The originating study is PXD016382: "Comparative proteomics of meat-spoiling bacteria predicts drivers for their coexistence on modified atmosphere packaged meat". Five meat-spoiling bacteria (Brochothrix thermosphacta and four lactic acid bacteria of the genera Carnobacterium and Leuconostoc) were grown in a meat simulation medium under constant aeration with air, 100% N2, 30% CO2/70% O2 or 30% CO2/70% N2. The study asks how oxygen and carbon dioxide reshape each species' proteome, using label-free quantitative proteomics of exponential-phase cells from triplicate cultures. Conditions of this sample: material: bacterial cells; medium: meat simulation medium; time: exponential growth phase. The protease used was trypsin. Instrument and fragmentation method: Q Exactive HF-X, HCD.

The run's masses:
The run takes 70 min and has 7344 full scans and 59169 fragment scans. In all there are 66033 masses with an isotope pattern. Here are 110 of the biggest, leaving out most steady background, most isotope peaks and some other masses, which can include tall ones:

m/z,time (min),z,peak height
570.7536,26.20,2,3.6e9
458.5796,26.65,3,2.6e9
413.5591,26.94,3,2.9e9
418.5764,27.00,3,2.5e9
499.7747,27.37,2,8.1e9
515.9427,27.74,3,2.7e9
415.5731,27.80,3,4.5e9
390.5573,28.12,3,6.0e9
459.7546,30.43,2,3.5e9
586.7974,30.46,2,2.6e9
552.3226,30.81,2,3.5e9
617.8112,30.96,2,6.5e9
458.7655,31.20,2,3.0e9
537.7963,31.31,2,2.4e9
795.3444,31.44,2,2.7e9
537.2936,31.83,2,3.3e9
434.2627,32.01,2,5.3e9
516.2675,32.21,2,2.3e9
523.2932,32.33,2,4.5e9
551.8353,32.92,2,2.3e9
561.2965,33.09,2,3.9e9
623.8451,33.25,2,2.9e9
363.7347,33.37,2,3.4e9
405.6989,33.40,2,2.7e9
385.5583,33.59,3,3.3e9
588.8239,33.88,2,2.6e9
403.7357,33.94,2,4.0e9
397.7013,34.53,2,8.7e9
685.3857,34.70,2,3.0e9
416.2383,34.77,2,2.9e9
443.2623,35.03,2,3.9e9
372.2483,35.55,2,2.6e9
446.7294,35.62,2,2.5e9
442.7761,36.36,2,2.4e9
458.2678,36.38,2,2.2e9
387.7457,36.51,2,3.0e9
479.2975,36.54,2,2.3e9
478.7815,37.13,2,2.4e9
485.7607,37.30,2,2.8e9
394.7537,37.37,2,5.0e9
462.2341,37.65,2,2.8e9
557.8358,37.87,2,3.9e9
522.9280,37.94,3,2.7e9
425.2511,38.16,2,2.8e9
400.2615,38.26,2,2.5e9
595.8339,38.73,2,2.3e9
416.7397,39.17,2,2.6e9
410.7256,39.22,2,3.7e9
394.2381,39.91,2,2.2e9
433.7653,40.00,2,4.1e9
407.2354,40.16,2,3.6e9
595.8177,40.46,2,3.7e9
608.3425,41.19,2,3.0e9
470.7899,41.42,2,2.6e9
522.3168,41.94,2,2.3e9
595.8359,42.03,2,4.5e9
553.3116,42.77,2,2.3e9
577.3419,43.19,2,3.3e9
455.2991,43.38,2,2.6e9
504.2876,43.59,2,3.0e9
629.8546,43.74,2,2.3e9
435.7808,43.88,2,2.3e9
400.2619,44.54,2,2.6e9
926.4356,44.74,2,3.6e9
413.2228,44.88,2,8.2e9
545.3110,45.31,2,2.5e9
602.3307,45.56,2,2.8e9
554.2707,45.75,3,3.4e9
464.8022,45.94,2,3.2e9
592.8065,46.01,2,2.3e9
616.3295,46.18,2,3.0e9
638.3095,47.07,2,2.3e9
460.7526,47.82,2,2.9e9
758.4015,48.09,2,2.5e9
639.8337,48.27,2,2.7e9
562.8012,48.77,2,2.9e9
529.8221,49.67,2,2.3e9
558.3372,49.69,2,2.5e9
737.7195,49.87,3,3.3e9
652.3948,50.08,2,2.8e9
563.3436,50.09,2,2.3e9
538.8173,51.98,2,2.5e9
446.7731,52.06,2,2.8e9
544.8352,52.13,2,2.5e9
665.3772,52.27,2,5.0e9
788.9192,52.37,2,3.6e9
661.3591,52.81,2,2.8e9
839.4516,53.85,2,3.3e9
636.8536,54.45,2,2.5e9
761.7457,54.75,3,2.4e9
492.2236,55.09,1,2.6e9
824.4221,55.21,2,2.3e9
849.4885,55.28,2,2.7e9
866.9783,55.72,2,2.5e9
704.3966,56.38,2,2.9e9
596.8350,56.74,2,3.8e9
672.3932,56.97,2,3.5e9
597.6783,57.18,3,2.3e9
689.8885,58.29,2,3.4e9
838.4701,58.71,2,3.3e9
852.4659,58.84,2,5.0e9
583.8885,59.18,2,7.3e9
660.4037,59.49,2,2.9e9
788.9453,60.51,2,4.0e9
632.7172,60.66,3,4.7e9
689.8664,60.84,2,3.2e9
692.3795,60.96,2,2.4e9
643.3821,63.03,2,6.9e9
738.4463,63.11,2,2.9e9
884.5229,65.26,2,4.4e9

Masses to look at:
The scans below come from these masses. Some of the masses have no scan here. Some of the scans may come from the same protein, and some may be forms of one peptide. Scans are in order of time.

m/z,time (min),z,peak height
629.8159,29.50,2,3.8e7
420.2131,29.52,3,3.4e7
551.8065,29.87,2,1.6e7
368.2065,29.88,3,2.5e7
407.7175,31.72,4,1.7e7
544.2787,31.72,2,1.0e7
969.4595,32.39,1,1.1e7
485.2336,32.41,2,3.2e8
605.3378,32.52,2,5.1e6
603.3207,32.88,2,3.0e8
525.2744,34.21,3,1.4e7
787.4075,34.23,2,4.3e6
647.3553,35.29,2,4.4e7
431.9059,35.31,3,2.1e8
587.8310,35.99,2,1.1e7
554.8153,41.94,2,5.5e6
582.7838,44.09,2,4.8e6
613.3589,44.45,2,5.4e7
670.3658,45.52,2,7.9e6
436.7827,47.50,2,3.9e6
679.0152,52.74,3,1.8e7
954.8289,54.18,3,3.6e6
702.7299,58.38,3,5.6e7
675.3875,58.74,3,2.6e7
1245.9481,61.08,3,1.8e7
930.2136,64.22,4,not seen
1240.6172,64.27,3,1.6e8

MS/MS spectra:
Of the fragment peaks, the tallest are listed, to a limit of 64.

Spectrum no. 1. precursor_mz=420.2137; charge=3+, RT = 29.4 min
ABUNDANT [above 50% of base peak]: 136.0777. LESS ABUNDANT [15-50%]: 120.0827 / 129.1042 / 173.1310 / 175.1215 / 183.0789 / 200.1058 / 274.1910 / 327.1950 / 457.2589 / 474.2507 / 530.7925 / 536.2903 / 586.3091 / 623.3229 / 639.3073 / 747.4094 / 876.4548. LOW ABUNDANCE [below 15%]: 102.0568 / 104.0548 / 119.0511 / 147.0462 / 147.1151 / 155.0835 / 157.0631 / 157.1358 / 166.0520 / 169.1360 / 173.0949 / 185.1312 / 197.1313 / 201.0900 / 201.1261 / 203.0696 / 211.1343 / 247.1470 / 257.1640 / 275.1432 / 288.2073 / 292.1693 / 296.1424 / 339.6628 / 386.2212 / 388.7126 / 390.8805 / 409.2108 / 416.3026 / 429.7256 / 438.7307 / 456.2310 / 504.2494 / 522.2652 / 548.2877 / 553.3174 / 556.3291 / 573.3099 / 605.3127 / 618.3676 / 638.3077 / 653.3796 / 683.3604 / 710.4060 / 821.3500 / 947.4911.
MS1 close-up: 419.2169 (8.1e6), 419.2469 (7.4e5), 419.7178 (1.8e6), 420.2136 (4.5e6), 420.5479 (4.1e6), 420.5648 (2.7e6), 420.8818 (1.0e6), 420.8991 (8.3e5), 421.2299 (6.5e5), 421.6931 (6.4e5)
Likeliest peptide: YKETNSDFVR (99%)
From: UvrABC system protein A (uvrA, A0A2X0SCH9)
Marked peaks: 102.0568 (E immonium) | 120.0827 (F immonium) | 136.0777 (Y immonium) | 175.1215 (y(1)) | 211.1343 (y(3)(2+)) | 257.1640 (y(2)-NH3) | 274.1910 (y(2)) | 275.1432 (b(2)-NH3) | 292.1693 (b(2)) | 504.2494 (b(4)-H2O) | 522.2652 (b(4)) | 536.2903 (y(4)) | 548.2877 (y(9)(2+)) | 605.3127 (y(5)-H2O) | 623.3229 (y(5)) | 821.3500 (b(7)-NH3)
Apparently also in the isolation window: AQIAEESDRLK/3 at m/z 420.56, with 147.1151 (y(1)) | 200.1058 (b(2)) | 416.3026 (y(3)) | 618.3676 (y(5)) | 747.4094 (y(6)) | 876.4548 (y(7)) | 947.4911 (y(8))

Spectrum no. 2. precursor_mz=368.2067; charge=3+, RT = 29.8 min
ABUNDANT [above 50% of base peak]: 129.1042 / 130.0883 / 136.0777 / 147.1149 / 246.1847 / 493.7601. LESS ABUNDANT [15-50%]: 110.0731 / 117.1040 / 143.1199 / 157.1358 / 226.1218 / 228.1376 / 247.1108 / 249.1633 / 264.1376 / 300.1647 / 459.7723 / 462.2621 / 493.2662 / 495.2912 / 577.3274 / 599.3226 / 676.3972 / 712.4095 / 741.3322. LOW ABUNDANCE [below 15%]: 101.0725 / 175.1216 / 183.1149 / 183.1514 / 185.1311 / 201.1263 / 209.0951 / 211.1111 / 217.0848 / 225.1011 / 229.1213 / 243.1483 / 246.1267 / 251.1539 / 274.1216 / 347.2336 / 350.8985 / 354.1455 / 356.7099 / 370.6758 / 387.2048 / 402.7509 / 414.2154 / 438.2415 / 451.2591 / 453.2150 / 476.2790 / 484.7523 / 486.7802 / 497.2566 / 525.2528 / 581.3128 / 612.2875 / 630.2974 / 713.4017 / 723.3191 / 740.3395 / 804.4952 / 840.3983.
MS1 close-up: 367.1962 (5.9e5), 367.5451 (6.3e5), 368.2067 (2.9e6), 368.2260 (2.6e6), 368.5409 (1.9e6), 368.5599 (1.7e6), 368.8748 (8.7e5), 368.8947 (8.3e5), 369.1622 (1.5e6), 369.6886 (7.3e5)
Likeliest peptide: VQYLHSEVK (99%)
From: UvrABC system protein B (uvrB, A0A1D2LJC5)
Marked peaks: 101.0725 (Q immonium) | 110.0731 (H immonium) | 129.1042 (y(1)-H2O) | 130.0883 (y(1)-NH3) | 136.0777 (Y immonium) | 147.1149 (y(1)) | 201.1263 (internal-EV-CO) | 211.1111 (b(2)-NH3) | 217.0848 (internal-SE) | 225.1011 (internal-HS) | 228.1376 (b(2)) | 229.1213 (internal-EV) | 246.1847 (y(2)) | 251.1539 (internal-LH) | 300.1647 (y(5)(2+)) | 354.1455 (internal-HSE) | 356.7099 (y(6)(2+)) | 438.2415 (y(7)(2+)) | 453.2150 (internal-HSEV) | 462.2621 (y(4)) | 493.2662 (y(8)-H2O(2+)) | 493.7601 (y(8)-NH3(2+)) | 581.3128 (y(5)-H2O) | 599.3226 (y(5)) | 712.4095 (y(6)) | 840.3983 (b(7)-NH3)
Apparently also in the isolation window: LANKVTESIK/3 at m/z 368.23, with 185.1311 (b(2)) | 347.2336 (y(3)) | 476.2790 (y(4)) | 577.3274 (y(5)) | 676.3972 (y(6)) | 804.4952 (y(7))

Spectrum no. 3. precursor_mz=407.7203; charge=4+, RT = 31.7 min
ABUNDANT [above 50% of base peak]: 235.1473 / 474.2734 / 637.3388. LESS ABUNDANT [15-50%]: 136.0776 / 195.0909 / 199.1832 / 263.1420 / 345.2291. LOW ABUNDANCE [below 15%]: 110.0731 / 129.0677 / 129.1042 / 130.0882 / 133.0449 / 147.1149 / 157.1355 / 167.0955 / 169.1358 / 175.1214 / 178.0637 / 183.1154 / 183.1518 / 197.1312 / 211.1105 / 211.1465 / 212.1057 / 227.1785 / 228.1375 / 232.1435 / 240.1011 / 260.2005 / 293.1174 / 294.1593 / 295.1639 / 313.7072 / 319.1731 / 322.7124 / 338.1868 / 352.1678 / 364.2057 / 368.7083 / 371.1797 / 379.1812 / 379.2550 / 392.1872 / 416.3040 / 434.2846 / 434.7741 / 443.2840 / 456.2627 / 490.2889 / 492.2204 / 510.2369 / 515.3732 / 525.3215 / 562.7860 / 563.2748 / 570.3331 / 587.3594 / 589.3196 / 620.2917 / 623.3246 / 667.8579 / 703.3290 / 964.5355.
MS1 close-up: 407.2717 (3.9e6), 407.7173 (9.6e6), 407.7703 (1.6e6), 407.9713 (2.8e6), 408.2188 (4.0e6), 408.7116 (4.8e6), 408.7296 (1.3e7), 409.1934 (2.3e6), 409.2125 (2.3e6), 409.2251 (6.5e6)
Likeliest peptide: VGHPIC(+57.02)PNHNIEIK (90%)
From: UvrABC system protein A (uvrA, A0A2X0SCH9)
Marked peaks: 110.0731 (H immonium) | 129.1042 (a(2)) | 130.0882 (y(1)-NH3) | 133.0449 (C(cam) immonium) | 147.1149 (y(1)) | 260.2005 (y(2)) | 294.1593 (b(3)) | 368.7083 (y(6)-NH3(2+)) | 562.7860 (y(9)(2+)) | 667.8579 (y(11)(2+)) | 964.5355 (y(8))

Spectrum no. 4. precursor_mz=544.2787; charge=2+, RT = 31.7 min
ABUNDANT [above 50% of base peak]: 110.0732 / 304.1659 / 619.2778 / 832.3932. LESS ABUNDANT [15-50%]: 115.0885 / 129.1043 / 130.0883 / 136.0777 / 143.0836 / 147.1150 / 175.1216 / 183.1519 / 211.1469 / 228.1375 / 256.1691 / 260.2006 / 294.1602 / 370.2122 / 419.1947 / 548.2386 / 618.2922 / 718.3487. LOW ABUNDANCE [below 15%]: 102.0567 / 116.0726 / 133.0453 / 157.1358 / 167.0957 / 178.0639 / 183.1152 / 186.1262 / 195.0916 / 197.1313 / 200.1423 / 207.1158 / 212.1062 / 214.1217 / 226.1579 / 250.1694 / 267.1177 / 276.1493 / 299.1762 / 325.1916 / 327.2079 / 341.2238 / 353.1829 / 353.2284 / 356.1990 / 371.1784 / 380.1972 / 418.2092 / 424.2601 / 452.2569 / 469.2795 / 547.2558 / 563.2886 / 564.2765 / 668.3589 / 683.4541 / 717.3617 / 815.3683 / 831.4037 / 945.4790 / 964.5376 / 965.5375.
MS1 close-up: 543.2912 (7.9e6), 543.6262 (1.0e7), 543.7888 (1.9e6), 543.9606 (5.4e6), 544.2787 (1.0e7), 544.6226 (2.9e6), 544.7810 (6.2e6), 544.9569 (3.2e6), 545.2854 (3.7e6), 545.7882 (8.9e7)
Likeliest peptide: AALNVAEN(+0.98)ER (99%)
From: Nitroreductase domain-containing protein (CNY62_03280, A0A1D2LPN2)
Marked peaks: 102.0567 (E immonium) | 115.0885 (a(2)) | 143.0836 (b(2)) | 175.1216 (y(1)) | 186.1262 (internal-NV-CO) | 200.1423 (internal-LN-CO) | 214.1217 (internal-NV) | 228.1375 (internal-LN) | 256.1691 (b(3)) | 299.1762 (internal-ALN) | 304.1659 (y(2)) | 327.2079 (internal-LNV) | 353.1829 (b(4)-NH3) | 370.2122 (b(4)) | 419.1947 (y(3)) | 452.2569 (b(5)-NH3) | 469.2795 (b(5)) | 548.2386 (y(4)) | 619.2778 (y(5)) | 718.3487 (y(6)) | 815.3683 (y(7)-NH3) | 832.3932 (y(7)) | 945.4790 (y(8))

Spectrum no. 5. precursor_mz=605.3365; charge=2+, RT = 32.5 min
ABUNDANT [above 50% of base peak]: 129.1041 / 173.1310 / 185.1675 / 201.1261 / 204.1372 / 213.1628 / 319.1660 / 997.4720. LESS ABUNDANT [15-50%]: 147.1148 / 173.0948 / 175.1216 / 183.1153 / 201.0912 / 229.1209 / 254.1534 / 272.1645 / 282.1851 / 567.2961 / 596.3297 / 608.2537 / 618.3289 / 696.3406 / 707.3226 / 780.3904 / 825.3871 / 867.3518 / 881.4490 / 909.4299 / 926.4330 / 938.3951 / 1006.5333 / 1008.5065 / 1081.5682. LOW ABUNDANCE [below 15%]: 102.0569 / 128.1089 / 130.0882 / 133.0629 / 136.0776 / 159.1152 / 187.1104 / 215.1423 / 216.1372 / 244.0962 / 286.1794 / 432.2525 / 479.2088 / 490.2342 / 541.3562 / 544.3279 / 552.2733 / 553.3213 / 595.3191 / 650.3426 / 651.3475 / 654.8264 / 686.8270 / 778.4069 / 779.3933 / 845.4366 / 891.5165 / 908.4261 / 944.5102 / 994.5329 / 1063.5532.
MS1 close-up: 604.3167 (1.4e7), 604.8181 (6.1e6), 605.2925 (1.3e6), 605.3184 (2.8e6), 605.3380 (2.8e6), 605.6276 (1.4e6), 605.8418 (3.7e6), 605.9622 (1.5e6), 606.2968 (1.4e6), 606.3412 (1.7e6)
Likeliest peptide: KSLTGQYLN(+0.98)GK (99%)
From: UvrABC system protein A (uvrA, A0A2X0SCH9)
Marked peaks: 129.1041 (y(1)-H2O) | 130.0882 (y(1)-NH3) | 136.0776 (Y immonium) | 147.1148 (y(1)) | 187.1104 (y(2)-NH3) | 204.1372 (y(2)) | 216.1372 (b(2)) | 254.1534 (internal-LTG-H2O) | 272.1645 (internal-LTG) | 319.1660 (y(3)) | 432.2525 (y(4)) | 595.3191 (y(5)) | 596.3297 (parent-H2O(2+)) | 881.4490 (y(8)) | 994.5329 (y(9)) | 1006.5333 (b(9)) | 1063.5532 (b(10)) | 1081.5682 (y(10))

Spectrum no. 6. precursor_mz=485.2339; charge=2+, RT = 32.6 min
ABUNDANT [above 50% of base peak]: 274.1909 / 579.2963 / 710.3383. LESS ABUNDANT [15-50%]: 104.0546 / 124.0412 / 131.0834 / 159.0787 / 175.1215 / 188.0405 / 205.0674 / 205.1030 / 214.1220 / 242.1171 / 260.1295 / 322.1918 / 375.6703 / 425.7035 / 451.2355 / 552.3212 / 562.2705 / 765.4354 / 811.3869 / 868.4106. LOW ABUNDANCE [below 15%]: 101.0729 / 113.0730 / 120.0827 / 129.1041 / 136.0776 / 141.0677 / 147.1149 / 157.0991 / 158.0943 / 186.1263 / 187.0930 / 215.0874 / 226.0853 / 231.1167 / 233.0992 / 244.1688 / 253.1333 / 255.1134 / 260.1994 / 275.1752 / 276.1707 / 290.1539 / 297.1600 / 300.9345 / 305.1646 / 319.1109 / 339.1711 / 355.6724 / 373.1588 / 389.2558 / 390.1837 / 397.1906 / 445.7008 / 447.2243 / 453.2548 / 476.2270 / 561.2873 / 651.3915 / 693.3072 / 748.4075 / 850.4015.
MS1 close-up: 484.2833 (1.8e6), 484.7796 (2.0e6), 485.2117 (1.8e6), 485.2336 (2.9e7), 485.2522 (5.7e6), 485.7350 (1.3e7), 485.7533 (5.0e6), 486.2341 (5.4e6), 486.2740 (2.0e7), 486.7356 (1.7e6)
Likeliest peptide: TGTMQEFR (99%)
From: Small ribosomal subunit protein bS21 (rpsU, A0A1D2LIK1)
Marked peaks: 101.0729 (Q immonium) | 104.0546 (M immonium) | 120.0827 (F immonium) | 131.0834 (a(2)) | 141.0677 (b(2)-H2O) | 158.0943 (y(1)-NH3) | 159.0787 (b(2)) | 175.1215 (y(1)) | 205.1030 (internal-TM-CO) | 215.0874 (internal-TM-H2O) | 233.0992 (internal-TM) | 242.1171 (b(3)-H2O) | 260.1295 (b(3)) | 290.1539 (y(4)(2+)) | 305.1646 (y(2)-NH3) | 322.1918 (y(2)) | 355.6724 (y(5)(2+)) | 373.1588 (b(4)-H2O) | 397.1906 (y(6)-H2O(2+)) | 425.7035 (y(7)-H2O(2+)) | 451.2355 (y(3)) | 476.2270 (parent-H2O(2+)) | 561.2873 (y(4)-H2O) | 562.2705 (y(4)-NH3) | 579.2963 (y(4)) | 693.3072 (y(5)-NH3) | 710.3383 (y(5)) | 811.3869 (y(6)) | 850.4015 (y(7)-H2O) | 868.4106 (y(7))

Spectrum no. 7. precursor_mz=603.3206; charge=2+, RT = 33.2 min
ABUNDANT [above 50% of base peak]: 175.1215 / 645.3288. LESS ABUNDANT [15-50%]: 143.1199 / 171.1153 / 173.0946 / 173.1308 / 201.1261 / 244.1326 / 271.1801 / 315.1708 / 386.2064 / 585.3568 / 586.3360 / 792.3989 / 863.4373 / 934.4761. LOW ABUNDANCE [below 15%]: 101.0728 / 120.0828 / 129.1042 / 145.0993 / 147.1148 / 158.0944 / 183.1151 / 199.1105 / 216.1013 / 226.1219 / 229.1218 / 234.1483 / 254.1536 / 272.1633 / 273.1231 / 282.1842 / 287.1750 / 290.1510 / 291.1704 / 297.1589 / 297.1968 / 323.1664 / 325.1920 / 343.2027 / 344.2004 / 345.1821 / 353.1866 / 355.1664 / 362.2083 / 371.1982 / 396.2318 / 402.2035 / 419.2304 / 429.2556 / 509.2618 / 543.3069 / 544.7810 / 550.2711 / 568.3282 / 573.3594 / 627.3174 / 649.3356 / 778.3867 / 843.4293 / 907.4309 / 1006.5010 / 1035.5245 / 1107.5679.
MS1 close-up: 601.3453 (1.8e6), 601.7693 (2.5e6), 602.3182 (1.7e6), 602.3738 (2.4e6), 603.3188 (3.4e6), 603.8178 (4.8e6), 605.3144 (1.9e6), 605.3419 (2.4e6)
Likeliest peptide: VATAAFPEQSGK (99%)
From: Nitroreductase domain-containing protein (CNY62_03280, A0A1D2LPN2)
Marked peaks: 101.0728 (Q immonium) | 120.0828 (F immonium) | 129.1042 (y(1)-H2O) | 143.1199 (a(2)) | 147.1148 (y(1)) | 171.1153 (b(2)) | 226.1219 (internal-ATA-H2O) | 244.1326 (internal-ATA) | 254.1536 (b(3)-H2O) | 272.1633 (b(3)) | 273.1231 (internal-QSG) | 291.1704 (y(3)) | 315.1708 (internal-ATAA) | 323.1664 (y(6)(2+)) | 325.1920 (b(4)-H2O) | 343.2027 (b(4)) | 355.1664 (internal-PEQ) | 396.2318 (b(5)-H2O) | 402.2035 (y(4)-NH3) | 419.2304 (y(4)) | 509.2618 (y(10)-H2O(2+)) | 544.7810 (y(11)-H2O(2+)) | 627.3174 (y(6)-H2O) | 645.3288 (y(6)) | 792.3989 (y(7)) | 863.4373 (y(8)) | 934.4761 (y(9)) | 1035.5245 (y(10))
Apparently also in the isolation window: VTVEEVNAAM(+15.99)K/2 at m/z 603.81, with 201.1261 (b(2)) | 550.2711 (y(5)) | 778.3867 (y(7)) | 907.4309 (y(8)) | 1006.5010 (y(9))

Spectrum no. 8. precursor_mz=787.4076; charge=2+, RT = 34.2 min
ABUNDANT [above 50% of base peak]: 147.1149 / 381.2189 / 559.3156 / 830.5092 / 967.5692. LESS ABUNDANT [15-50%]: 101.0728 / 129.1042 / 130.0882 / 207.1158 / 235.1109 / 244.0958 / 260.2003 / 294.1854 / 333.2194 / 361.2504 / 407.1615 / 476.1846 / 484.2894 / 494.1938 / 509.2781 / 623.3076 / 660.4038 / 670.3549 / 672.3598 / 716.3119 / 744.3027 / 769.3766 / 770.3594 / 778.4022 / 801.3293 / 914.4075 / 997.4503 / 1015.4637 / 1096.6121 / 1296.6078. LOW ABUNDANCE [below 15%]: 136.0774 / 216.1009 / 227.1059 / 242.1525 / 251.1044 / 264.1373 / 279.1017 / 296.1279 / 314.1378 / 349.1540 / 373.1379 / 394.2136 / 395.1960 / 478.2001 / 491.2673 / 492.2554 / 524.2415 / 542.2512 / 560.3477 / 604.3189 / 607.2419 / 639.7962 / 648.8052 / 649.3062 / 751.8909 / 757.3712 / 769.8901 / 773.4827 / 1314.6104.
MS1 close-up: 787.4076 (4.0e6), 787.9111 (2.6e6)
Likeliest peptide: AYNEEHGITPTTIK (99%)
From: UvrABC system protein B (uvrB, A0A1D2LJC5)
Marked peaks: 129.1042 (y(1)-H2O) | 130.0882 (y(1)-NH3) | 136.0774 (Y immonium) | 147.1149 (y(1)) | 207.1158 (a(2)) | 216.1009 (internal-NE-CO) | 235.1109 (b(2)) | 244.0958 (internal-NE) | 260.2003 (y(2)) | 349.1540 (b(3)) | 361.2504 (y(3)) | 373.1379 (internal-NEE) | 407.1615 (internal-YNE) | 478.2001 (b(4)) | 484.2894 (y(9)(2+)) | 604.3189 (y(11)-H2O(2+)) | 607.2419 (b(5)) | 648.8052 (b(12)-H2O(2+)) | 649.3062 (b(12)-NH3(2+)) | 660.4038 (y(6)) | 670.3549 (y(12)(2+)) | 716.3119 (a(6)) | 744.3027 (b(6)) | 751.8909 (y(13)(2+)) | 773.4827 (y(7)) | 778.4022 (parent-H2O(2+)) | 801.3293 (b(7)) | 830.5092 (y(8)) | 914.4075 (b(8)) | 967.5692 (y(9)) | 997.4503 (b(9)-H2O) | 1015.4637 (b(9)) | 1096.6121 (y(10)) | 1296.6078 (b(12)-H2O) | 1314.6104 (b(12))

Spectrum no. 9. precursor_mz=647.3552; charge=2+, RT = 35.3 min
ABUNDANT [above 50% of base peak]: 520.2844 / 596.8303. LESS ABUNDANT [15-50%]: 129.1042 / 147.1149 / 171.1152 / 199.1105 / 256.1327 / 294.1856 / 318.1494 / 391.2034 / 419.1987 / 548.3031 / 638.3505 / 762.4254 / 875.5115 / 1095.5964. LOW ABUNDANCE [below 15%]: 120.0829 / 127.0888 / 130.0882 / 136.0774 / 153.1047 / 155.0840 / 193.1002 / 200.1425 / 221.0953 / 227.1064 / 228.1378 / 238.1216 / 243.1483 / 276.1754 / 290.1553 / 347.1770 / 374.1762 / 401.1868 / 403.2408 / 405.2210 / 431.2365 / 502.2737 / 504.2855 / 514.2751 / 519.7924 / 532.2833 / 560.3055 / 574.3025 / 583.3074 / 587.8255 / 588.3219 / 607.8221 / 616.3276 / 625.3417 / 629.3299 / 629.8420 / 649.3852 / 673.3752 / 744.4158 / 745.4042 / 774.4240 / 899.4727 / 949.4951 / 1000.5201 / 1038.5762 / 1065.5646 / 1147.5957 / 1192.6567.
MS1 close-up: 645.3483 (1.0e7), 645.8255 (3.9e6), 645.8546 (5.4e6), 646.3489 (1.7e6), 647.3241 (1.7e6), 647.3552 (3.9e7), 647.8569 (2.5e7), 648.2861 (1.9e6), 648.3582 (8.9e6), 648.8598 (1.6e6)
Likeliest peptide: TPGYINKPEFK (99%)
From: Nitroreductase domain-containing protein (CNY62_03280, A0A1D2LPN2)
Marked peaks: 120.0829 (F immonium) | 127.0888 (internal-PG-CO) | 129.1042 (y(1)-H2O) | 130.0882 (y(1)-NH3) | 136.0774 (Y immonium) | 147.1149 (y(1)) | 155.0840 (internal-PG) | 171.1152 (a(2)) | 193.1002 (internal-GY-CO) | 199.1105 (b(2)) | 221.0953 (internal-GY) | 227.1064 (internal-PE) | 228.1378 (a(3)) | 238.1216 (b(3)-H2O) | 243.1483 (internal-NK) | 256.1327 (b(3)) | 276.1754 (y(2)-H2O) | 294.1856 (y(2)) | 318.1494 (internal-PGY) | 374.1762 (internal-PEF) | 391.2034 (a(4)) | 401.1868 (b(4)-H2O) | 405.2210 (y(3)-H2O) | 419.1987 (b(4)) | 431.2365 (internal-PGYI) | 502.2737 (y(4)-H2O) | 504.2855 (a(5)) | 514.2751 (b(5)-H2O) | 519.7924 (y(8)(2+)) | 520.2844 (y(4)) | 532.2833 (b(5)) | 548.3031 (y(9)(2+)) | 574.3025 (b(10)(2+)) | 587.8255 (y(10)-H2O(2+)) | 588.3219 (y(10)-NH3(2+)) | 596.8303 (y(10)(2+)) | 638.3505 (parent-H2O(2+)) | 673.3752 (internal-PGYINK) | 744.4158 (y(6)-H2O) | 745.4042 (y(6)-NH3) | 762.4254 (y(6)) | 774.4240 (b(7)) | 875.5115 (y(7)) | 1000.5201 (b(9)) | 1038.5762 (y(8)) | 1095.5964 (y(9)) | 1147.5957 (b(10)) | 1192.6567 (y(10))

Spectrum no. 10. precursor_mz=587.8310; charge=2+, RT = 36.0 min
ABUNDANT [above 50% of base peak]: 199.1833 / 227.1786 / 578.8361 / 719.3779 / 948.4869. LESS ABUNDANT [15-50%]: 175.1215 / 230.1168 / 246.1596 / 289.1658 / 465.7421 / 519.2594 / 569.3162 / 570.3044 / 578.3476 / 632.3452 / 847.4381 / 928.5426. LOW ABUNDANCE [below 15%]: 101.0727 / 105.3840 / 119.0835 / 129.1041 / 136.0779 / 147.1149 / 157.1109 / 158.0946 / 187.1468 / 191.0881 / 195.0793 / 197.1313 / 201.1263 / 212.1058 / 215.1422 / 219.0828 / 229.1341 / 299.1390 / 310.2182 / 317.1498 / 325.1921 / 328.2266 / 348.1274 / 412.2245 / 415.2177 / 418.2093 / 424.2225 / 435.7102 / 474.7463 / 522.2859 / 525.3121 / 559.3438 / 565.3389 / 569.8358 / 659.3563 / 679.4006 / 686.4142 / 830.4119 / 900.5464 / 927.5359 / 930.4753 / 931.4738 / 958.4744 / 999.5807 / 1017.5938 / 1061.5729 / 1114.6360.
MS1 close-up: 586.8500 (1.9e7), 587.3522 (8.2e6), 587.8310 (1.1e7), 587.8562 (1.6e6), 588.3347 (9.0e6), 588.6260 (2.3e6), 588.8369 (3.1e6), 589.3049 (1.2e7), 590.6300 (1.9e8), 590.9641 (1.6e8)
Likeliest peptide: ILTQSITENR (99%)
From: DNA polymerase III clamp loader delta' subunit (holB, A0A2X0Q3U7)
Marked peaks: 101.0727 (Q immonium) | 157.1109 (y(1)-H2O) | 158.0946 (y(1)-NH3) | 175.1215 (y(1)) | 187.1468 (internal-LT-CO) | 197.1313 (internal-LT-H2O) | 199.1833 (a(2)) | 201.1263 (internal-SI) | 212.1058 (internal-TQ-H2O) | 215.1422 (internal-LT) | 227.1786 (b(2)) | 230.1168 (internal-TQ) | 289.1658 (y(2)) | 299.1390 (internal-TQS-H2O) | 310.2182 (b(3)-H2O) | 317.1498 (internal-TQS) | 328.2266 (b(3)) | 415.2177 (y(7)-H2O(2+)) | 418.2093 (y(3)) | 424.2225 (y(7)(2+)) | 465.7421 (y(8)-H2O(2+)) | 474.7463 (y(8)(2+)) | 519.2594 (y(4)) | 522.2859 (y(9)-H2O(2+)) | 525.3121 (b(5)-H2O) | 632.3452 (y(5)) | 719.3779 (y(6)) | 830.4119 (y(7)-NH3) | 847.4381 (y(7)) | 930.4753 (y(8)-H2O) | 931.4738 (y(8)-H2O+i) | 948.4869 (y(8)) | 1061.5729 (y(9))

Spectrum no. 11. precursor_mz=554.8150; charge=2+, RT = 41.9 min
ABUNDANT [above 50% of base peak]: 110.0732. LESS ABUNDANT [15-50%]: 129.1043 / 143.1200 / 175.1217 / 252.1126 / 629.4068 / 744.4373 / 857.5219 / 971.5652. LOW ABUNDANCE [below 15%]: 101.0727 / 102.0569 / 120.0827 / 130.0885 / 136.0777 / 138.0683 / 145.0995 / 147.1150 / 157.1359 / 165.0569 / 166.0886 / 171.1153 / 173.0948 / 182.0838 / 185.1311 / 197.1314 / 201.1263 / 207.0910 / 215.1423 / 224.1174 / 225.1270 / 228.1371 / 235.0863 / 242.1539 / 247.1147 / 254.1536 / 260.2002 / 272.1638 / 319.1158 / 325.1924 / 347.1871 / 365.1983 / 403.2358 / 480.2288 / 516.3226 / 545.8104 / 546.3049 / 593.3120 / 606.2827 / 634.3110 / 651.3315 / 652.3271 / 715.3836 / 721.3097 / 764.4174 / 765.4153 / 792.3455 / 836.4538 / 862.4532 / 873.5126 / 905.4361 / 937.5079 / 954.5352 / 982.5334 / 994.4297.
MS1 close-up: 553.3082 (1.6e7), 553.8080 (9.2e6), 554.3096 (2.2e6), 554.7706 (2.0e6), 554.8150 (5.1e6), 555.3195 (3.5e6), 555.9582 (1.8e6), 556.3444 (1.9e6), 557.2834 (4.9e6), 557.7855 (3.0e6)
Likeliest peptide: HNIDIIIDR (99%)
From: UvrABC system protein A (uvrA, A0A2X0SCH9)
Marked peaks: 110.0732 (H immonium) | 175.1217 (y(1)) | 224.1174 (a(2)) | 228.1371 (internal-NI) | 235.0863 (b(2)-NH3) | 252.1126 (b(2)) | 347.1871 (b(3)-H2O) | 365.1983 (b(3)) | 403.2358 (y(3)) | 480.2288 (b(4)) | 516.3226 (y(4)) | 545.8104 (parent-H2O(2+)) | 546.3049 (parent-NH3(2+)) | 593.3120 (b(5)) | 629.4068 (y(5)) | 744.4373 (y(6)) | 857.5219 (y(7)) | 954.5352 (y(8)-NH3) | 971.5652 (y(8))

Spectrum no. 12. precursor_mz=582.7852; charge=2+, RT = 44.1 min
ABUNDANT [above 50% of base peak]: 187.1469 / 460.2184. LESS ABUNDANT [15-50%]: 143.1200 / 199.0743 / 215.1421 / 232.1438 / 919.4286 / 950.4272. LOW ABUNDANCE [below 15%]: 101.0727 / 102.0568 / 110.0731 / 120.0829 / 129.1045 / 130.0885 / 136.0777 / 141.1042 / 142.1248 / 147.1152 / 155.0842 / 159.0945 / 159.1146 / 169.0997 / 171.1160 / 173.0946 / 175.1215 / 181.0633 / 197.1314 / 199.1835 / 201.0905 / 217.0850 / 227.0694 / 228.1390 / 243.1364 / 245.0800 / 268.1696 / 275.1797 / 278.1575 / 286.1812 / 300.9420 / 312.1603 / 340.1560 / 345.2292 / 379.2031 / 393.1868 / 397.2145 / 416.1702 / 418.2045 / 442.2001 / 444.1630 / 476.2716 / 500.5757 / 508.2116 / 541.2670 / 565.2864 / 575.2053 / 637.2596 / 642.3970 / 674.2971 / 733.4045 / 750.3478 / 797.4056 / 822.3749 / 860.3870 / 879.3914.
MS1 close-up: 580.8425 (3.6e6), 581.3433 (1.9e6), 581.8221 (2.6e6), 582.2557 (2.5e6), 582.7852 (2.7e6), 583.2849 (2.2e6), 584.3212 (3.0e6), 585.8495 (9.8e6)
Likeliest peptide: TIAELEDDMK (99%)
From: UvrABC system protein B (uvrB, A0A1D2LJC5)
Marked peaks: 102.0568 (E immonium) | 129.1045 (y(1)-H2O) | 130.0885 (y(1)-NH3) | 147.1152 (y(1)) | 187.1469 (a(2)) | 197.1314 (b(2)-H2O) | 215.1421 (b(2)) | 268.1696 (b(3)-H2O) | 278.1575 (y(2)) | 286.1812 (b(3)) | 393.1868 (y(3)) | 397.2145 (b(4)-H2O) | 508.2116 (y(4)) | 637.2596 (y(5)) | 750.3478 (y(6)) | 879.3914 (y(7)) | 950.4272 (y(8))

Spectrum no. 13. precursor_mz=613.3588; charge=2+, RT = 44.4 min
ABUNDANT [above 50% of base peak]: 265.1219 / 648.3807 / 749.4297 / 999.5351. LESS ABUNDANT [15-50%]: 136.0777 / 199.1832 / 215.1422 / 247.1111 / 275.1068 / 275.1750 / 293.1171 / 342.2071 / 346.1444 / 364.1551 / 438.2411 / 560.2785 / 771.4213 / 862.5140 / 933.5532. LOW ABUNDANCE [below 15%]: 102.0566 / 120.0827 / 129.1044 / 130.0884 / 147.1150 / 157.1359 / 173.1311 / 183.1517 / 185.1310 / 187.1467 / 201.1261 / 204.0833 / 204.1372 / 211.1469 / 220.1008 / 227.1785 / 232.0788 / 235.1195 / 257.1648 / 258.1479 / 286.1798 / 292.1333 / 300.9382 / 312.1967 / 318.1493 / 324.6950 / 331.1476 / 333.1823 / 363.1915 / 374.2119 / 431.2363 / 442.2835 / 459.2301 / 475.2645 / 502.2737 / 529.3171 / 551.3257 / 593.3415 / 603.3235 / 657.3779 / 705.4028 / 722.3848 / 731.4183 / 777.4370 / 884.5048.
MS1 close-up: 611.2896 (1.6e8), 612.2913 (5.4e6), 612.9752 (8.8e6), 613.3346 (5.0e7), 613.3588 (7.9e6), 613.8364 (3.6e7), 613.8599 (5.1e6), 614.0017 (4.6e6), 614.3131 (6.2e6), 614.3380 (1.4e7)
Likeliest peptide: IIDINQSPIGR (99%)
From: UvrABC system protein A (uvrA, A0A2X0SCH9)
Marked peaks: 199.1832 (a(2)) | 227.1785 (b(2)) | 342.2071 (b(3)) | 442.2835 (y(4)) | 529.3171 (y(5)) | 551.3257 (b(5)-H2O) | 657.3779 (y(6)) | 771.4213 (y(7)) | 884.5048 (y(8)) | 999.5351 (y(9))
Apparently also in the isolation window: EYAITPLYQK/2 at m/z 613.33, with 147.1150 (y(1)) | 275.1750 (y(2)) | 293.1171 (b(2)) | 364.1551 (b(3)) | 438.2411 (y(3)) | 648.3807 (y(5)) | 749.4297 (y(6)) | 862.5140 (y(7)) | 933.5532 (y(8))

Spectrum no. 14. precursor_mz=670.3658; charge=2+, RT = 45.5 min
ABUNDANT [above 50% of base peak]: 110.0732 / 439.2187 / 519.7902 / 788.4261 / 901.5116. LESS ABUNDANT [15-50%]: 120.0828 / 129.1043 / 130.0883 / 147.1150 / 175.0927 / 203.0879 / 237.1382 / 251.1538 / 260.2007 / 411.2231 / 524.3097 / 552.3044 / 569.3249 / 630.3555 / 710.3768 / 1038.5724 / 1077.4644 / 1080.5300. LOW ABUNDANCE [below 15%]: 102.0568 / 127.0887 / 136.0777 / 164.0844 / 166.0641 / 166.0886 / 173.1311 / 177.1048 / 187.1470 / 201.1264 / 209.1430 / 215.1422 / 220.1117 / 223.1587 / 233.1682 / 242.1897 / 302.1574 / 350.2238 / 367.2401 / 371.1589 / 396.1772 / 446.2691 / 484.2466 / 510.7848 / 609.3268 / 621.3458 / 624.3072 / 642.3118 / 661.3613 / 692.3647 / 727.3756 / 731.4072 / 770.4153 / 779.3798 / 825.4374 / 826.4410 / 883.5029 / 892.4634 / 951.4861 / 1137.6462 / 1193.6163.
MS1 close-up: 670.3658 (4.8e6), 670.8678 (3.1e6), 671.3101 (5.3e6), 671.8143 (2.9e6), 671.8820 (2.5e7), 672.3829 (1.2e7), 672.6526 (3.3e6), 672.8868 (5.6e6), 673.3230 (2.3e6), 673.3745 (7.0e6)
Likeliest peptide: AMVHLGTPSGEIK (99%)
From: Nitroreductase domain-containing protein (CNY62_03280, A0A1D2LPN2)
Marked peaks: 102.0568 (E immonium) | 110.0732 (H immonium) | 129.1043 (y(1)-H2O) | 130.0883 (y(1)-NH3) | 147.1150 (y(1)) | 175.0927 (a(2)) | 203.0879 (b(2)) | 209.1430 (internal-VH-CO) | 223.1587 (internal-HL-CO) | 237.1382 (internal-VH) | 242.1897 (y(2)-H2O) | 251.1538 (internal-HL) | 260.2007 (y(2)) | 302.1574 (b(3)) | 350.2238 (internal-VHL) | 371.1589 (internal-PSGE) | 411.2231 (a(4)) | 439.2187 (b(4)) | 446.2691 (y(4)) | 484.2466 (internal-PSGEI) | 510.7848 (y(10)-H2O(2+)) | 519.7902 (y(10)(2+)) | 524.3097 (a(5)) | 552.3044 (b(5)) | 569.3249 (y(11)(2+)) | 609.3268 (b(6)) | 630.3555 (y(6)) | 661.3613 (parent-H2O(2+)) | 692.3647 (b(7)-H2O) | 710.3768 (b(7)) | 731.4072 (y(7)) | 770.4153 (y(8)-H2O) | 788.4261 (y(8)) | 883.5029 (y(9)-H2O) | 901.5116 (y(9)) | 951.4861 (b(10)) | 1038.5724 (y(10)) | 1080.5300 (b(11)) | 1137.6462 (y(11)) | 1193.6163 (b(12))

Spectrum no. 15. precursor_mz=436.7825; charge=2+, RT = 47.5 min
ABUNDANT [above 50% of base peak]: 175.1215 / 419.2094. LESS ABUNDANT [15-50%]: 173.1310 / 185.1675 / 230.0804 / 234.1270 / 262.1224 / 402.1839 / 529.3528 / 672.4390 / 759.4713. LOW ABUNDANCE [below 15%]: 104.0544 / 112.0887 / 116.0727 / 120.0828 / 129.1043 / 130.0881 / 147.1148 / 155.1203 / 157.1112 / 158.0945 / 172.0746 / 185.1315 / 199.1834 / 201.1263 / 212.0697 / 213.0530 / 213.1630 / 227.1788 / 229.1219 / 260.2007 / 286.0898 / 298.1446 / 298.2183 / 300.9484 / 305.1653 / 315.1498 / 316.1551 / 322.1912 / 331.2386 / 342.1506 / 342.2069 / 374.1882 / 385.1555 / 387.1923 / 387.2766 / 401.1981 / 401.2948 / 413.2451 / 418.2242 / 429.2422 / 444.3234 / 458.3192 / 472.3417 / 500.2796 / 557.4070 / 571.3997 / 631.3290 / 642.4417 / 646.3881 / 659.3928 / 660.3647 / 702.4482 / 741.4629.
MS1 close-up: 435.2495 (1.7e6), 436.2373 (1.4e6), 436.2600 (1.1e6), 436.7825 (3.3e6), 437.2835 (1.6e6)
Likeliest peptide: LSDIIALK (99%)
From: Uncharacterized protein (CNY62_03350, A0A1D2L2K5)
Marked peaks: 129.1043 (y(1)-H2O) | 130.0881 (y(1)-NH3) | 147.1148 (y(1)) | 173.1310 (a(2)) | 201.1263 (b(2)) | 260.2007 (y(2)) | 298.1446 (b(3)-H2O) | 298.2183 (internal-IIA) | 316.1551 (b(3)) | 331.2386 (y(3)) | 342.2069 (internal-DII) | 413.2451 (internal-DIIA) | 429.2422 (b(4)) | 444.3234 (y(4)) | 557.4070 (y(5)) | 672.4390 (y(6)) | 741.4629 (y(7)-H2O) | 759.4713 (y(7))

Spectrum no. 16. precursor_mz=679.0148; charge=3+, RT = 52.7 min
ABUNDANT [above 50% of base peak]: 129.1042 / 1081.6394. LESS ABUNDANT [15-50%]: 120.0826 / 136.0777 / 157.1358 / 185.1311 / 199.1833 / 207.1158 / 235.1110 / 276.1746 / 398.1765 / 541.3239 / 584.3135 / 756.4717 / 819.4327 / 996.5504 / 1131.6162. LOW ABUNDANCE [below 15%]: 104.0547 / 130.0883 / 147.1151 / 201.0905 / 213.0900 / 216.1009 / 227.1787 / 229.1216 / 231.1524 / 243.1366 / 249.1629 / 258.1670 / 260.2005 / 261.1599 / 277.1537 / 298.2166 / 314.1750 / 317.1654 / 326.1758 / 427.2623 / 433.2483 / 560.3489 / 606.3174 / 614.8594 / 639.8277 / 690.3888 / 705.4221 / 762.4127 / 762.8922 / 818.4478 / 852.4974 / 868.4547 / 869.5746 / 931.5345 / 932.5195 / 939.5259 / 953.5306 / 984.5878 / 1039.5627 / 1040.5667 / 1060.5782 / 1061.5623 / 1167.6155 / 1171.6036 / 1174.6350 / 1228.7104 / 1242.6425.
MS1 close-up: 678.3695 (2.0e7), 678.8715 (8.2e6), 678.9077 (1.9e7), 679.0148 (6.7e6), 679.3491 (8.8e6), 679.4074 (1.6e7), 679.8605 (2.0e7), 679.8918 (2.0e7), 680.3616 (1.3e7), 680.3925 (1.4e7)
Likeliest peptide: SFYILDEPTTGLHADDIK (90%)
From: UvrABC system protein A (uvrA, A0A2X0SCH9)
Marked peaks: 120.0826 (F immonium) | 129.1042 (y(1)-H2O) | 130.0883 (y(1)-NH3) | 136.0777 (Y immonium) | 147.1151 (y(1)) | 207.1158 (a(2)) | 235.1110 (b(2)) | 260.2005 (y(2)) | 398.1765 (b(3)) | 584.3135 (y(11)(2+)) | 639.8277 (y(12)-H2O(2+)) | 762.8922 (y(14)(2+)) | 819.4327 (y(15)(2+)) | 1167.6155 (y(11))
Apparently also in the isolation window: AILELGGVADVSSK/2 at m/z 679.89, with 185.1311 (b(2)) | 298.2166 (b(3)) | 427.2623 (b(4)) | 606.3174 (y(6)) | 762.4127 (y(8)) | 932.5195 (y(10)) | 939.5259 (b(10)) | 1061.5623 (y(11))

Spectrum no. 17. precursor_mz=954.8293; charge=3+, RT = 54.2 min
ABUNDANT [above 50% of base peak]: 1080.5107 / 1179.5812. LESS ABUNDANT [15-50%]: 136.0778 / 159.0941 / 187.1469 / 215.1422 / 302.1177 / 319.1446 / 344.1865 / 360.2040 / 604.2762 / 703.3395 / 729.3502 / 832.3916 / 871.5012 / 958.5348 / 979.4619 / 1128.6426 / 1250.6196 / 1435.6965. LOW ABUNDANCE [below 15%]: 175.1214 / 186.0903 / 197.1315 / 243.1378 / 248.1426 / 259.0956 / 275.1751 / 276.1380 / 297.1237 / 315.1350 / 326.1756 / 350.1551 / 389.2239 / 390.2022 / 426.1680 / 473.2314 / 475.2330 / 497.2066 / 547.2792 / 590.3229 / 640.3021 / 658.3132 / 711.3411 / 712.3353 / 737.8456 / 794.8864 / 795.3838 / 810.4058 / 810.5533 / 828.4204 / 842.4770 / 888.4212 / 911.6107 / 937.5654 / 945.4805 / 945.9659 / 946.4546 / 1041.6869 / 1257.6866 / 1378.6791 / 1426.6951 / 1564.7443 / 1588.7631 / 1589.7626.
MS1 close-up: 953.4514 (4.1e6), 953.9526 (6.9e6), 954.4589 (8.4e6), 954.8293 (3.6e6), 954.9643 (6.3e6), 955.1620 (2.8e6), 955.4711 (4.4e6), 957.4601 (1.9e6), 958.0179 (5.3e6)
Likeliest peptide: QFLGQM(+15.99)DKPDVDTIEGLSPAISIDQK selected as M+1 (90%)
From: UvrABC system protein A (uvrA, A0A2X0SCH9)
Marked peaks: 248.1426 (a(2)) | 275.1751 (y(2)) | 276.1380 (b(2)) | 389.2239 (b(3)) | 390.2022 (y(3)) | 590.3229 (y(5)) | 703.3395 (b(6)-H2O) | 737.8456 (b(13)-NH3(2+)) | 871.5012 (y(8)) | 946.4546 (b(8)-H2O) | 958.5348 (y(9)) | 1128.6426 (y(11)) | 1257.6866 (y(12))

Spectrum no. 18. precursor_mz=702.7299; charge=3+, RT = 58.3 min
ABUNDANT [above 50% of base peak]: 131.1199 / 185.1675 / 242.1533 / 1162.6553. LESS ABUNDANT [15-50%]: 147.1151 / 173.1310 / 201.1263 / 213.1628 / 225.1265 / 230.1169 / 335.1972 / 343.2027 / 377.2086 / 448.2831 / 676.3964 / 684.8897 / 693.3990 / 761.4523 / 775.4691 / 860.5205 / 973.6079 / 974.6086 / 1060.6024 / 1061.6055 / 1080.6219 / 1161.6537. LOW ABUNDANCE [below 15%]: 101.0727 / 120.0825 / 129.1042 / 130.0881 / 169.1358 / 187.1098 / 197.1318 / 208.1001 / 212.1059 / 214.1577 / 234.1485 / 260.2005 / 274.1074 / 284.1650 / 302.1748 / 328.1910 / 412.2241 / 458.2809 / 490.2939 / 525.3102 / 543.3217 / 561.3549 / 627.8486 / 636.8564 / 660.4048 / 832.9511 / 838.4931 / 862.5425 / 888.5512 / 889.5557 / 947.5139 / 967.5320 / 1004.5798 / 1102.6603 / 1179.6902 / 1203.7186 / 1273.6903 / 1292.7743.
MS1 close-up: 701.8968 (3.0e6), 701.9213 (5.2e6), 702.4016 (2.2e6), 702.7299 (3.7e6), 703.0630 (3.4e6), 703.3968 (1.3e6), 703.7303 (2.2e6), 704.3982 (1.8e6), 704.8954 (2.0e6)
Likeliest peptide: LVDNGDTVLVIEHNLDVIK (99%)
From: UvrABC system protein A (uvrA, A0A2X0SCH9)
Marked peaks: 129.1042 (y(1)-H2O) | 130.0881 (y(1)-NH3) | 147.1151 (y(1)) | 185.1675 (a(2)) | 213.1628 (b(2)) | 260.2005 (y(2)) | 274.1074 (internal-GDT) | 328.1910 (b(3)) | 838.4931 (y(7)) | 947.5139 (y(17)(2+)) | 967.5320 (y(8)) | 1080.6219 (y(9)) | 1162.6553 (y(10)-NH3) | 1179.6902 (y(10)) | 1292.7743 (y(11))
Apparently also in the isolation window: LQTGDIVDILTSK/2 at m/z 701.90, with 234.1485 (y(2)) | 242.1533 (b(2)) | 335.1972 (y(3)) | 343.2027 (b(3)) | 448.2831 (y(4)) | 676.3964 (y(6)) | 775.4691 (y(7)) | 888.5512 (y(8)) | 1060.6024 (y(10)) | 1161.6537 (y(11))

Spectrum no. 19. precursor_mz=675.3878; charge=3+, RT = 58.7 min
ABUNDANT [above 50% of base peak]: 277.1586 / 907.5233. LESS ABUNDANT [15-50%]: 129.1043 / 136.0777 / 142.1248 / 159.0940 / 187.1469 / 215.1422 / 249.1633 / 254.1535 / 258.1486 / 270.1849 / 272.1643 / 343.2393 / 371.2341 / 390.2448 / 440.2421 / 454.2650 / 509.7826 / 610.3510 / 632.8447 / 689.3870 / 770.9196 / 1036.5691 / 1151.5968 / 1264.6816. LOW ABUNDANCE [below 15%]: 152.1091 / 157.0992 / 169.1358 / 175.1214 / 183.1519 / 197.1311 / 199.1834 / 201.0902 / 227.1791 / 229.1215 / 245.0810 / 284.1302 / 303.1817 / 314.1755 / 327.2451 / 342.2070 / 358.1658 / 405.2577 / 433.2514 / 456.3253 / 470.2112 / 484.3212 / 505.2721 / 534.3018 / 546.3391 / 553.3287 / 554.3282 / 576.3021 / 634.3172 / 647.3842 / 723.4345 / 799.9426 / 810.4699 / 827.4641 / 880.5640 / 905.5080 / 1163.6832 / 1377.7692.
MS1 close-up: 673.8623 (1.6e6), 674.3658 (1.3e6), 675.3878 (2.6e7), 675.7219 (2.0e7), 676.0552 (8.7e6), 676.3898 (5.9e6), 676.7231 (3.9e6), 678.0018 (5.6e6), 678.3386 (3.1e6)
Likeliest peptide: LTGVLYILDEPSIGLHQR (99%)
From: UvrABC system protein A (uvrA, A0A2X0SCH9)
Marked peaks: 129.1043 (internal-GV-CO) | 136.0777 (Y immonium) | 157.0992 (internal-GV) | 175.1214 (y(1)) | 187.1469 (a(2)) | 197.1311 (b(2)-H2O) | 199.1834 (internal-IL-CO) | 215.1422 (b(2)) | 227.1791 (internal-IL) | 229.1215 (internal-LD) | 245.0810 (internal-DE) | 249.1633 (internal-LY-CO) | 254.1535 (b(3)-H2O) | 258.1486 (internal-TGV) | 270.1849 (internal-GVL) | 272.1643 (b(3)) | 277.1586 (internal-LY) | 303.1817 (y(2)) | 342.2070 (internal-ILD) | 343.2393 (a(4)) | 358.1658 (internal-LDE) | 371.2341 (b(4)) | 390.2448 (internal-LYI) | 433.2514 (internal-GVLY) | 440.2421 (y(3)) | 454.2650 (y(8)(2+)) | 456.3253 (a(5)) | 484.3212 (b(5)) | 505.2721 (internal-YILD) | 509.7826 (y(9)-H2O(2+)) | 553.3287 (y(4)) | 576.3021 (y(10)(2+)) | 610.3510 (y(5)) | 632.8447 (y(11)(2+)) | 647.3842 (b(6)) | 689.3870 (y(12)(2+)) | 723.4345 (y(6)) | 770.9196 (y(13)(2+)) | 810.4699 (y(7)) | 827.4641 (y(14)(2+)) | 905.5080 (y(16)(2+)) | 907.5233 (y(8)) | 1036.5691 (y(9)) | 1151.5968 (y(10)) | 1264.6816 (y(11)) | 1377.7692 (y(12))

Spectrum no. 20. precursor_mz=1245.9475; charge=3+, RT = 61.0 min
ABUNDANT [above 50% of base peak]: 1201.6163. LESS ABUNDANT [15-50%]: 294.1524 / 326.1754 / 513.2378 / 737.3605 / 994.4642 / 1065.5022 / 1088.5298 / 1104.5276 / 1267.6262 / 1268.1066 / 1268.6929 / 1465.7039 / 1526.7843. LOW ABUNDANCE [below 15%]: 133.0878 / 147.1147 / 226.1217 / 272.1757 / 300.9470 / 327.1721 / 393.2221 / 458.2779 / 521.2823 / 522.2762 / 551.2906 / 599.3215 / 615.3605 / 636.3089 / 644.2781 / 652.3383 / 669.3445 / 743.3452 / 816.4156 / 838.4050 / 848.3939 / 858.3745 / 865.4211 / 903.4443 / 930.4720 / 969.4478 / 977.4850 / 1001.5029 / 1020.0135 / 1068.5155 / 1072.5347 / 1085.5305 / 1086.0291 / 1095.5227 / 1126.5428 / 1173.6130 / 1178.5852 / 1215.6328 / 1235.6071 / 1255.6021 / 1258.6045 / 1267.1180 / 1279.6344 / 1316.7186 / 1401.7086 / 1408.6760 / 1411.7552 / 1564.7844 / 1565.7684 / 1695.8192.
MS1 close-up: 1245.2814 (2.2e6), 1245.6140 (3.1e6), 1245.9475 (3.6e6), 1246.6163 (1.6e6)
Likeliest peptide: VGDLHFFSGQIPLDPQTGEMVGETIAEQTDQVM(+15.99)K selected as M+2 (99%)
From: RidA family protein (CNY62_01245, A0A1D2LZJ1)
Marked peaks: 147.1147 (y(1)) | 226.1217 (internal-PQ) | 294.1524 (y(2)) | 326.1754 (internal-PLD) | 327.1721 (internal-PQT) | 393.2221 (y(3)) | 513.2378 (internal-PQTGE) | 521.2823 (y(4)) | 522.2762 (b(5)) | 551.2906 (internal-PLDPQ) | 636.3089 (y(5)) | 644.2781 (internal-PQTGEM) | 652.3383 (internal-PLDPQT) | 669.3445 (b(6)) | 737.3605 (y(6)) | 816.4156 (b(7)) | 848.3939 (y(7)-NH3) | 865.4211 (y(7)) | 903.4443 (b(8)) | 994.4642 (y(8)) | 1001.5029 (y(9)-CH4SO) | 1020.0135 (b(19)(2+)) | 1065.5022 (y(9)) | 1085.5305 (b(20)(2+)) | 1086.0291 (b(20)(2+)+i) | 1088.5298 (b(10)) | 1095.5227 (y(20)-H2O(2+)) | 1104.5276 (y(20)(2+)) | 1173.6130 (a(11)) | 1178.5852 (y(10)) | 1201.6163 (b(11)) | 1215.6328 (y(11)-CH4SO) | 1258.6045 (y(23)-NH3(2+)) | 1267.1180 (y(23)(2+)) | 1267.6262 (y(23)(2+)+i) | 1279.6344 (y(11)) | 1401.7086 (y(13)-CH4SO) | 1408.6760 (y(12)) | 1411.7552 (b(13)) | 1465.7039 (y(13)) | 1526.7843 (b(14)) | 1564.7844 (y(14)) | 1695.8192 (y(15))

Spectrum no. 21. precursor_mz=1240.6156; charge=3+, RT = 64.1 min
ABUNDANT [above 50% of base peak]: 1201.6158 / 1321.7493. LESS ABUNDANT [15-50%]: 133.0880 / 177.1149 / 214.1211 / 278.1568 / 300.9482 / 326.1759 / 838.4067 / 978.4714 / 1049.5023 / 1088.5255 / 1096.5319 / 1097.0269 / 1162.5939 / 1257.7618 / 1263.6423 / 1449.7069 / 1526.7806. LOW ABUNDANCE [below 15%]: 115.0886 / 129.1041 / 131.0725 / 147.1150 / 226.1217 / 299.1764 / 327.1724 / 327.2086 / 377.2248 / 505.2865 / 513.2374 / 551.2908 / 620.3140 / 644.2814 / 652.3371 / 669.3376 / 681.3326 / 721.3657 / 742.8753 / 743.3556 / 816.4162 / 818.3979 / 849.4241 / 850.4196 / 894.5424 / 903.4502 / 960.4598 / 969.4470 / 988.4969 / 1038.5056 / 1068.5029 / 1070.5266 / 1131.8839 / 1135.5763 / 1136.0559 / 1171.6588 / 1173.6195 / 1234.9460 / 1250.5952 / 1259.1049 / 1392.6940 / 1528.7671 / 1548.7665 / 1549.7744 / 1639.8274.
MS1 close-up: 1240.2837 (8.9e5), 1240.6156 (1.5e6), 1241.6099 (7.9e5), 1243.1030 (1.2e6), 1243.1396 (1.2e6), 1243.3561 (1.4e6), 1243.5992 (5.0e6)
Likeliest peptide: VGDLHFFSGQIPLDPQTGEMVGETIAEQTDQVMK selected as M+2 (98%)
From: RidA family protein (CNY62_01245, A0A1D2LZJ1)
Marked peaks: 129.1041 (a(2)) | 147.1150 (y(1)) | 226.1217 (internal-PQ) | 278.1568 (y(2)) | 299.1764 (internal-GQI) | 326.1759 (b(6)-H2O(2+)) | 327.1724 (internal-PQT) | 377.2248 (y(3)) | 505.2865 (y(4)) | 513.2374 (internal-PQTGE) | 551.2908 (internal-PLDPQ) | 620.3140 (y(5)) | 644.2814 (internal-PQTGEM) | 652.3371 (internal-PLDPQT) | 669.3376 (b(6)) | 721.3657 (y(6)) | 816.4162 (b(7)) | 849.4241 (y(7)) | 903.4502 (b(8)) | 960.4598 (b(9)) | 978.4714 (y(8)) | 1049.5023 (y(9)) | 1070.5266 (b(10)-H2O) | 1088.5255 (b(10)) | 1096.5319 (y(20)(2+)) | 1097.0269 (y(20)(2+)+i) | 1162.5939 (y(10)) | 1173.6195 (a(11)) | 1201.6158 (b(11)) | 1250.5952 (y(23)-NH3(2+)) | 1259.1049 (y(23)(2+)) | 1263.6423 (y(11)) | 1392.6940 (y(12)) | 1449.7069 (y(13)) | 1526.7806 (b(14)) | 1548.7665 (y(14)) | 1549.7744 (b(29)(2+))

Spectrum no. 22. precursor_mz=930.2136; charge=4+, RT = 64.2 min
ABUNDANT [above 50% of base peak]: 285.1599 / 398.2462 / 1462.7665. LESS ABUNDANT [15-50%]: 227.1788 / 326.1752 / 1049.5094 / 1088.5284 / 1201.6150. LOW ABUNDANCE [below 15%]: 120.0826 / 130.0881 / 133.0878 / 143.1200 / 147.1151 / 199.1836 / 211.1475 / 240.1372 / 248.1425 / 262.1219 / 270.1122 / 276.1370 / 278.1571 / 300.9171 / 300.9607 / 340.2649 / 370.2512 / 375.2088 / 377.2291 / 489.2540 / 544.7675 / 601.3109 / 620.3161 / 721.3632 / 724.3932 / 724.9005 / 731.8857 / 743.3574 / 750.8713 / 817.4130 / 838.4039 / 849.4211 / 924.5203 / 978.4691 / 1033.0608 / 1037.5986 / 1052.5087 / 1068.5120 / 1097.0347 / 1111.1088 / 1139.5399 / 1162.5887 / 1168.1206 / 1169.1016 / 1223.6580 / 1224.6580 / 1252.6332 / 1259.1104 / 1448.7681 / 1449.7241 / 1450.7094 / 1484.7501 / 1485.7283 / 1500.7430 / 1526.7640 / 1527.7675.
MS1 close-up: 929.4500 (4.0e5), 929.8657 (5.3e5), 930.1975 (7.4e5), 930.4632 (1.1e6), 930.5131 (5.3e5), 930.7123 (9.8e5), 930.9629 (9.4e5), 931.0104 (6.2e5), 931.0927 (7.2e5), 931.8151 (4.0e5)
Likeliest peptide: VGDLHFFSGQIPLDPQTGEMVGETIAEQTDQVMK (90%)
From: RidA family protein (CNY62_01245, A0A1D2LZJ1)
Marked peaks: 120.0826 (F immonium) | 130.0881 (y(1)-NH3) | 147.1151 (y(1)) | 278.1571 (y(2)) | 326.1752 (internal-PLD) | 377.2291 (y(3)) | 544.7675 (b(10)(2+)) | 601.3109 (b(11)(2+)) | 620.3161 (y(5)) | 721.3632 (y(6)) | 849.4211 (y(7)) | 978.4691 (y(8)) | 1049.5094 (y(9)) | 1088.5284 (b(10)) | 1162.5887 (y(10)) | 1201.6150 (b(11)) | 1259.1104 (y(23)(2+))

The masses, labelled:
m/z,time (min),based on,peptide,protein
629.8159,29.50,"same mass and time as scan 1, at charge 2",YKETNSDFVR,uvrA
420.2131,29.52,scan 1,YKETNSDFVR,uvrA
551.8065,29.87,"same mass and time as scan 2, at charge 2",VQYLHSEVK,uvrB
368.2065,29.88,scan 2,VQYLHSEVK,uvrB
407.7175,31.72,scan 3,VGHPIC(+57.02)PNHNIEIK,uvrA
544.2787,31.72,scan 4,AALNVAEN(+0.98)ER,Nitroreductase domain-containing protein (A0A1D2LPN2)
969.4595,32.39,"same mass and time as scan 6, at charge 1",TGTMQEFR,rpsU
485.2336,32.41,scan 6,TGTMQEFR,rpsU
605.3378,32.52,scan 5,KSLTGQYLN(+0.98)GK,uvrA
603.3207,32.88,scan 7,VATAAFPEQSGK,Nitroreductase domain-containing protein (A0A1D2LPN2)
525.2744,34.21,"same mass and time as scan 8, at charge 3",AYNEEHGITPTTIK,uvrB
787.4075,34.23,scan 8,AYNEEHGITPTTIK,uvrB
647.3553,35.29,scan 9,TPGYINKPEFK,Nitroreductase domain-containing protein (A0A1D2LPN2)
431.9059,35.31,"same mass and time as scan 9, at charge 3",TPGYINKPEFK,Nitroreductase domain-containing protein (A0A1D2LPN2)
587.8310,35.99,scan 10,ILTQSITENR,holB
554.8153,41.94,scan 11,HNIDIIIDR,uvrA
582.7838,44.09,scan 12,TIAELEDDMK,uvrB
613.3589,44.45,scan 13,IIDINQSPIGR,uvrA
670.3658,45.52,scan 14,AMVHLGTPSGEIK,Nitroreductase domain-containing protein (A0A1D2LPN2)
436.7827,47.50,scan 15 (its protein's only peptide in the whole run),LSDIIALK,Uncharacterized protein (A0A1D2L2K5) (rests on one peptide)
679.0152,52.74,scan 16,SFYILDEPTTGLHADDIK,uvrA
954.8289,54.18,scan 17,QFLGQM(+15.99)DKPDVDTIEGLSPAISIDQK selected as M+1,uvrA
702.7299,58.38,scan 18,LVDNGDTVLVIEHNLDVIK,uvrA
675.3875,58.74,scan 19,LTGVLYILDEPSIGLHQR,uvrA
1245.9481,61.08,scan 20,VGDLHFFSGQIPLDPQTGEMVGETIAEQTDQVM(+15.99)K selected as M+2,RidA family protein (A0A1D2LZJ1)
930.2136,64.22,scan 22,VGDLHFFSGQIPLDPQTGEMVGETIAEQTDQVMK,RidA family protein (A0A1D2LZJ1)
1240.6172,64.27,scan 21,VGDLHFFSGQIPLDPQTGEMVGETIAEQTDQVMK selected as M+2,RidA family protein (A0A1D2LZJ1)

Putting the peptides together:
- Scans 1, 3, 5, 11, 13, 16, 17, 18 and 19: 9 peptides of UvrABC system protein A (uvrA, A0A2X0SCH9). These scans cover residues 66-91, 118-131, 201-209, 386-395, 506-523, 586-596, 684-694, 851-868 and 877-895 of its 956 residues.
- Scans 2, 8 and 12: 3 peptides of UvrABC system protein B (uvrB, A0A1D2LJC5). These scans cover residues 473-481, 577-590 and 616-625 of its 653 residues.
- Scans 4, 7, 9 and 14: 4 peptides of Nitroreductase domain-containing protein (CNY62_03280, A0A1D2LPN2). These scans cover residues 61-72, 126-146 and 149-161 of its 178 residues.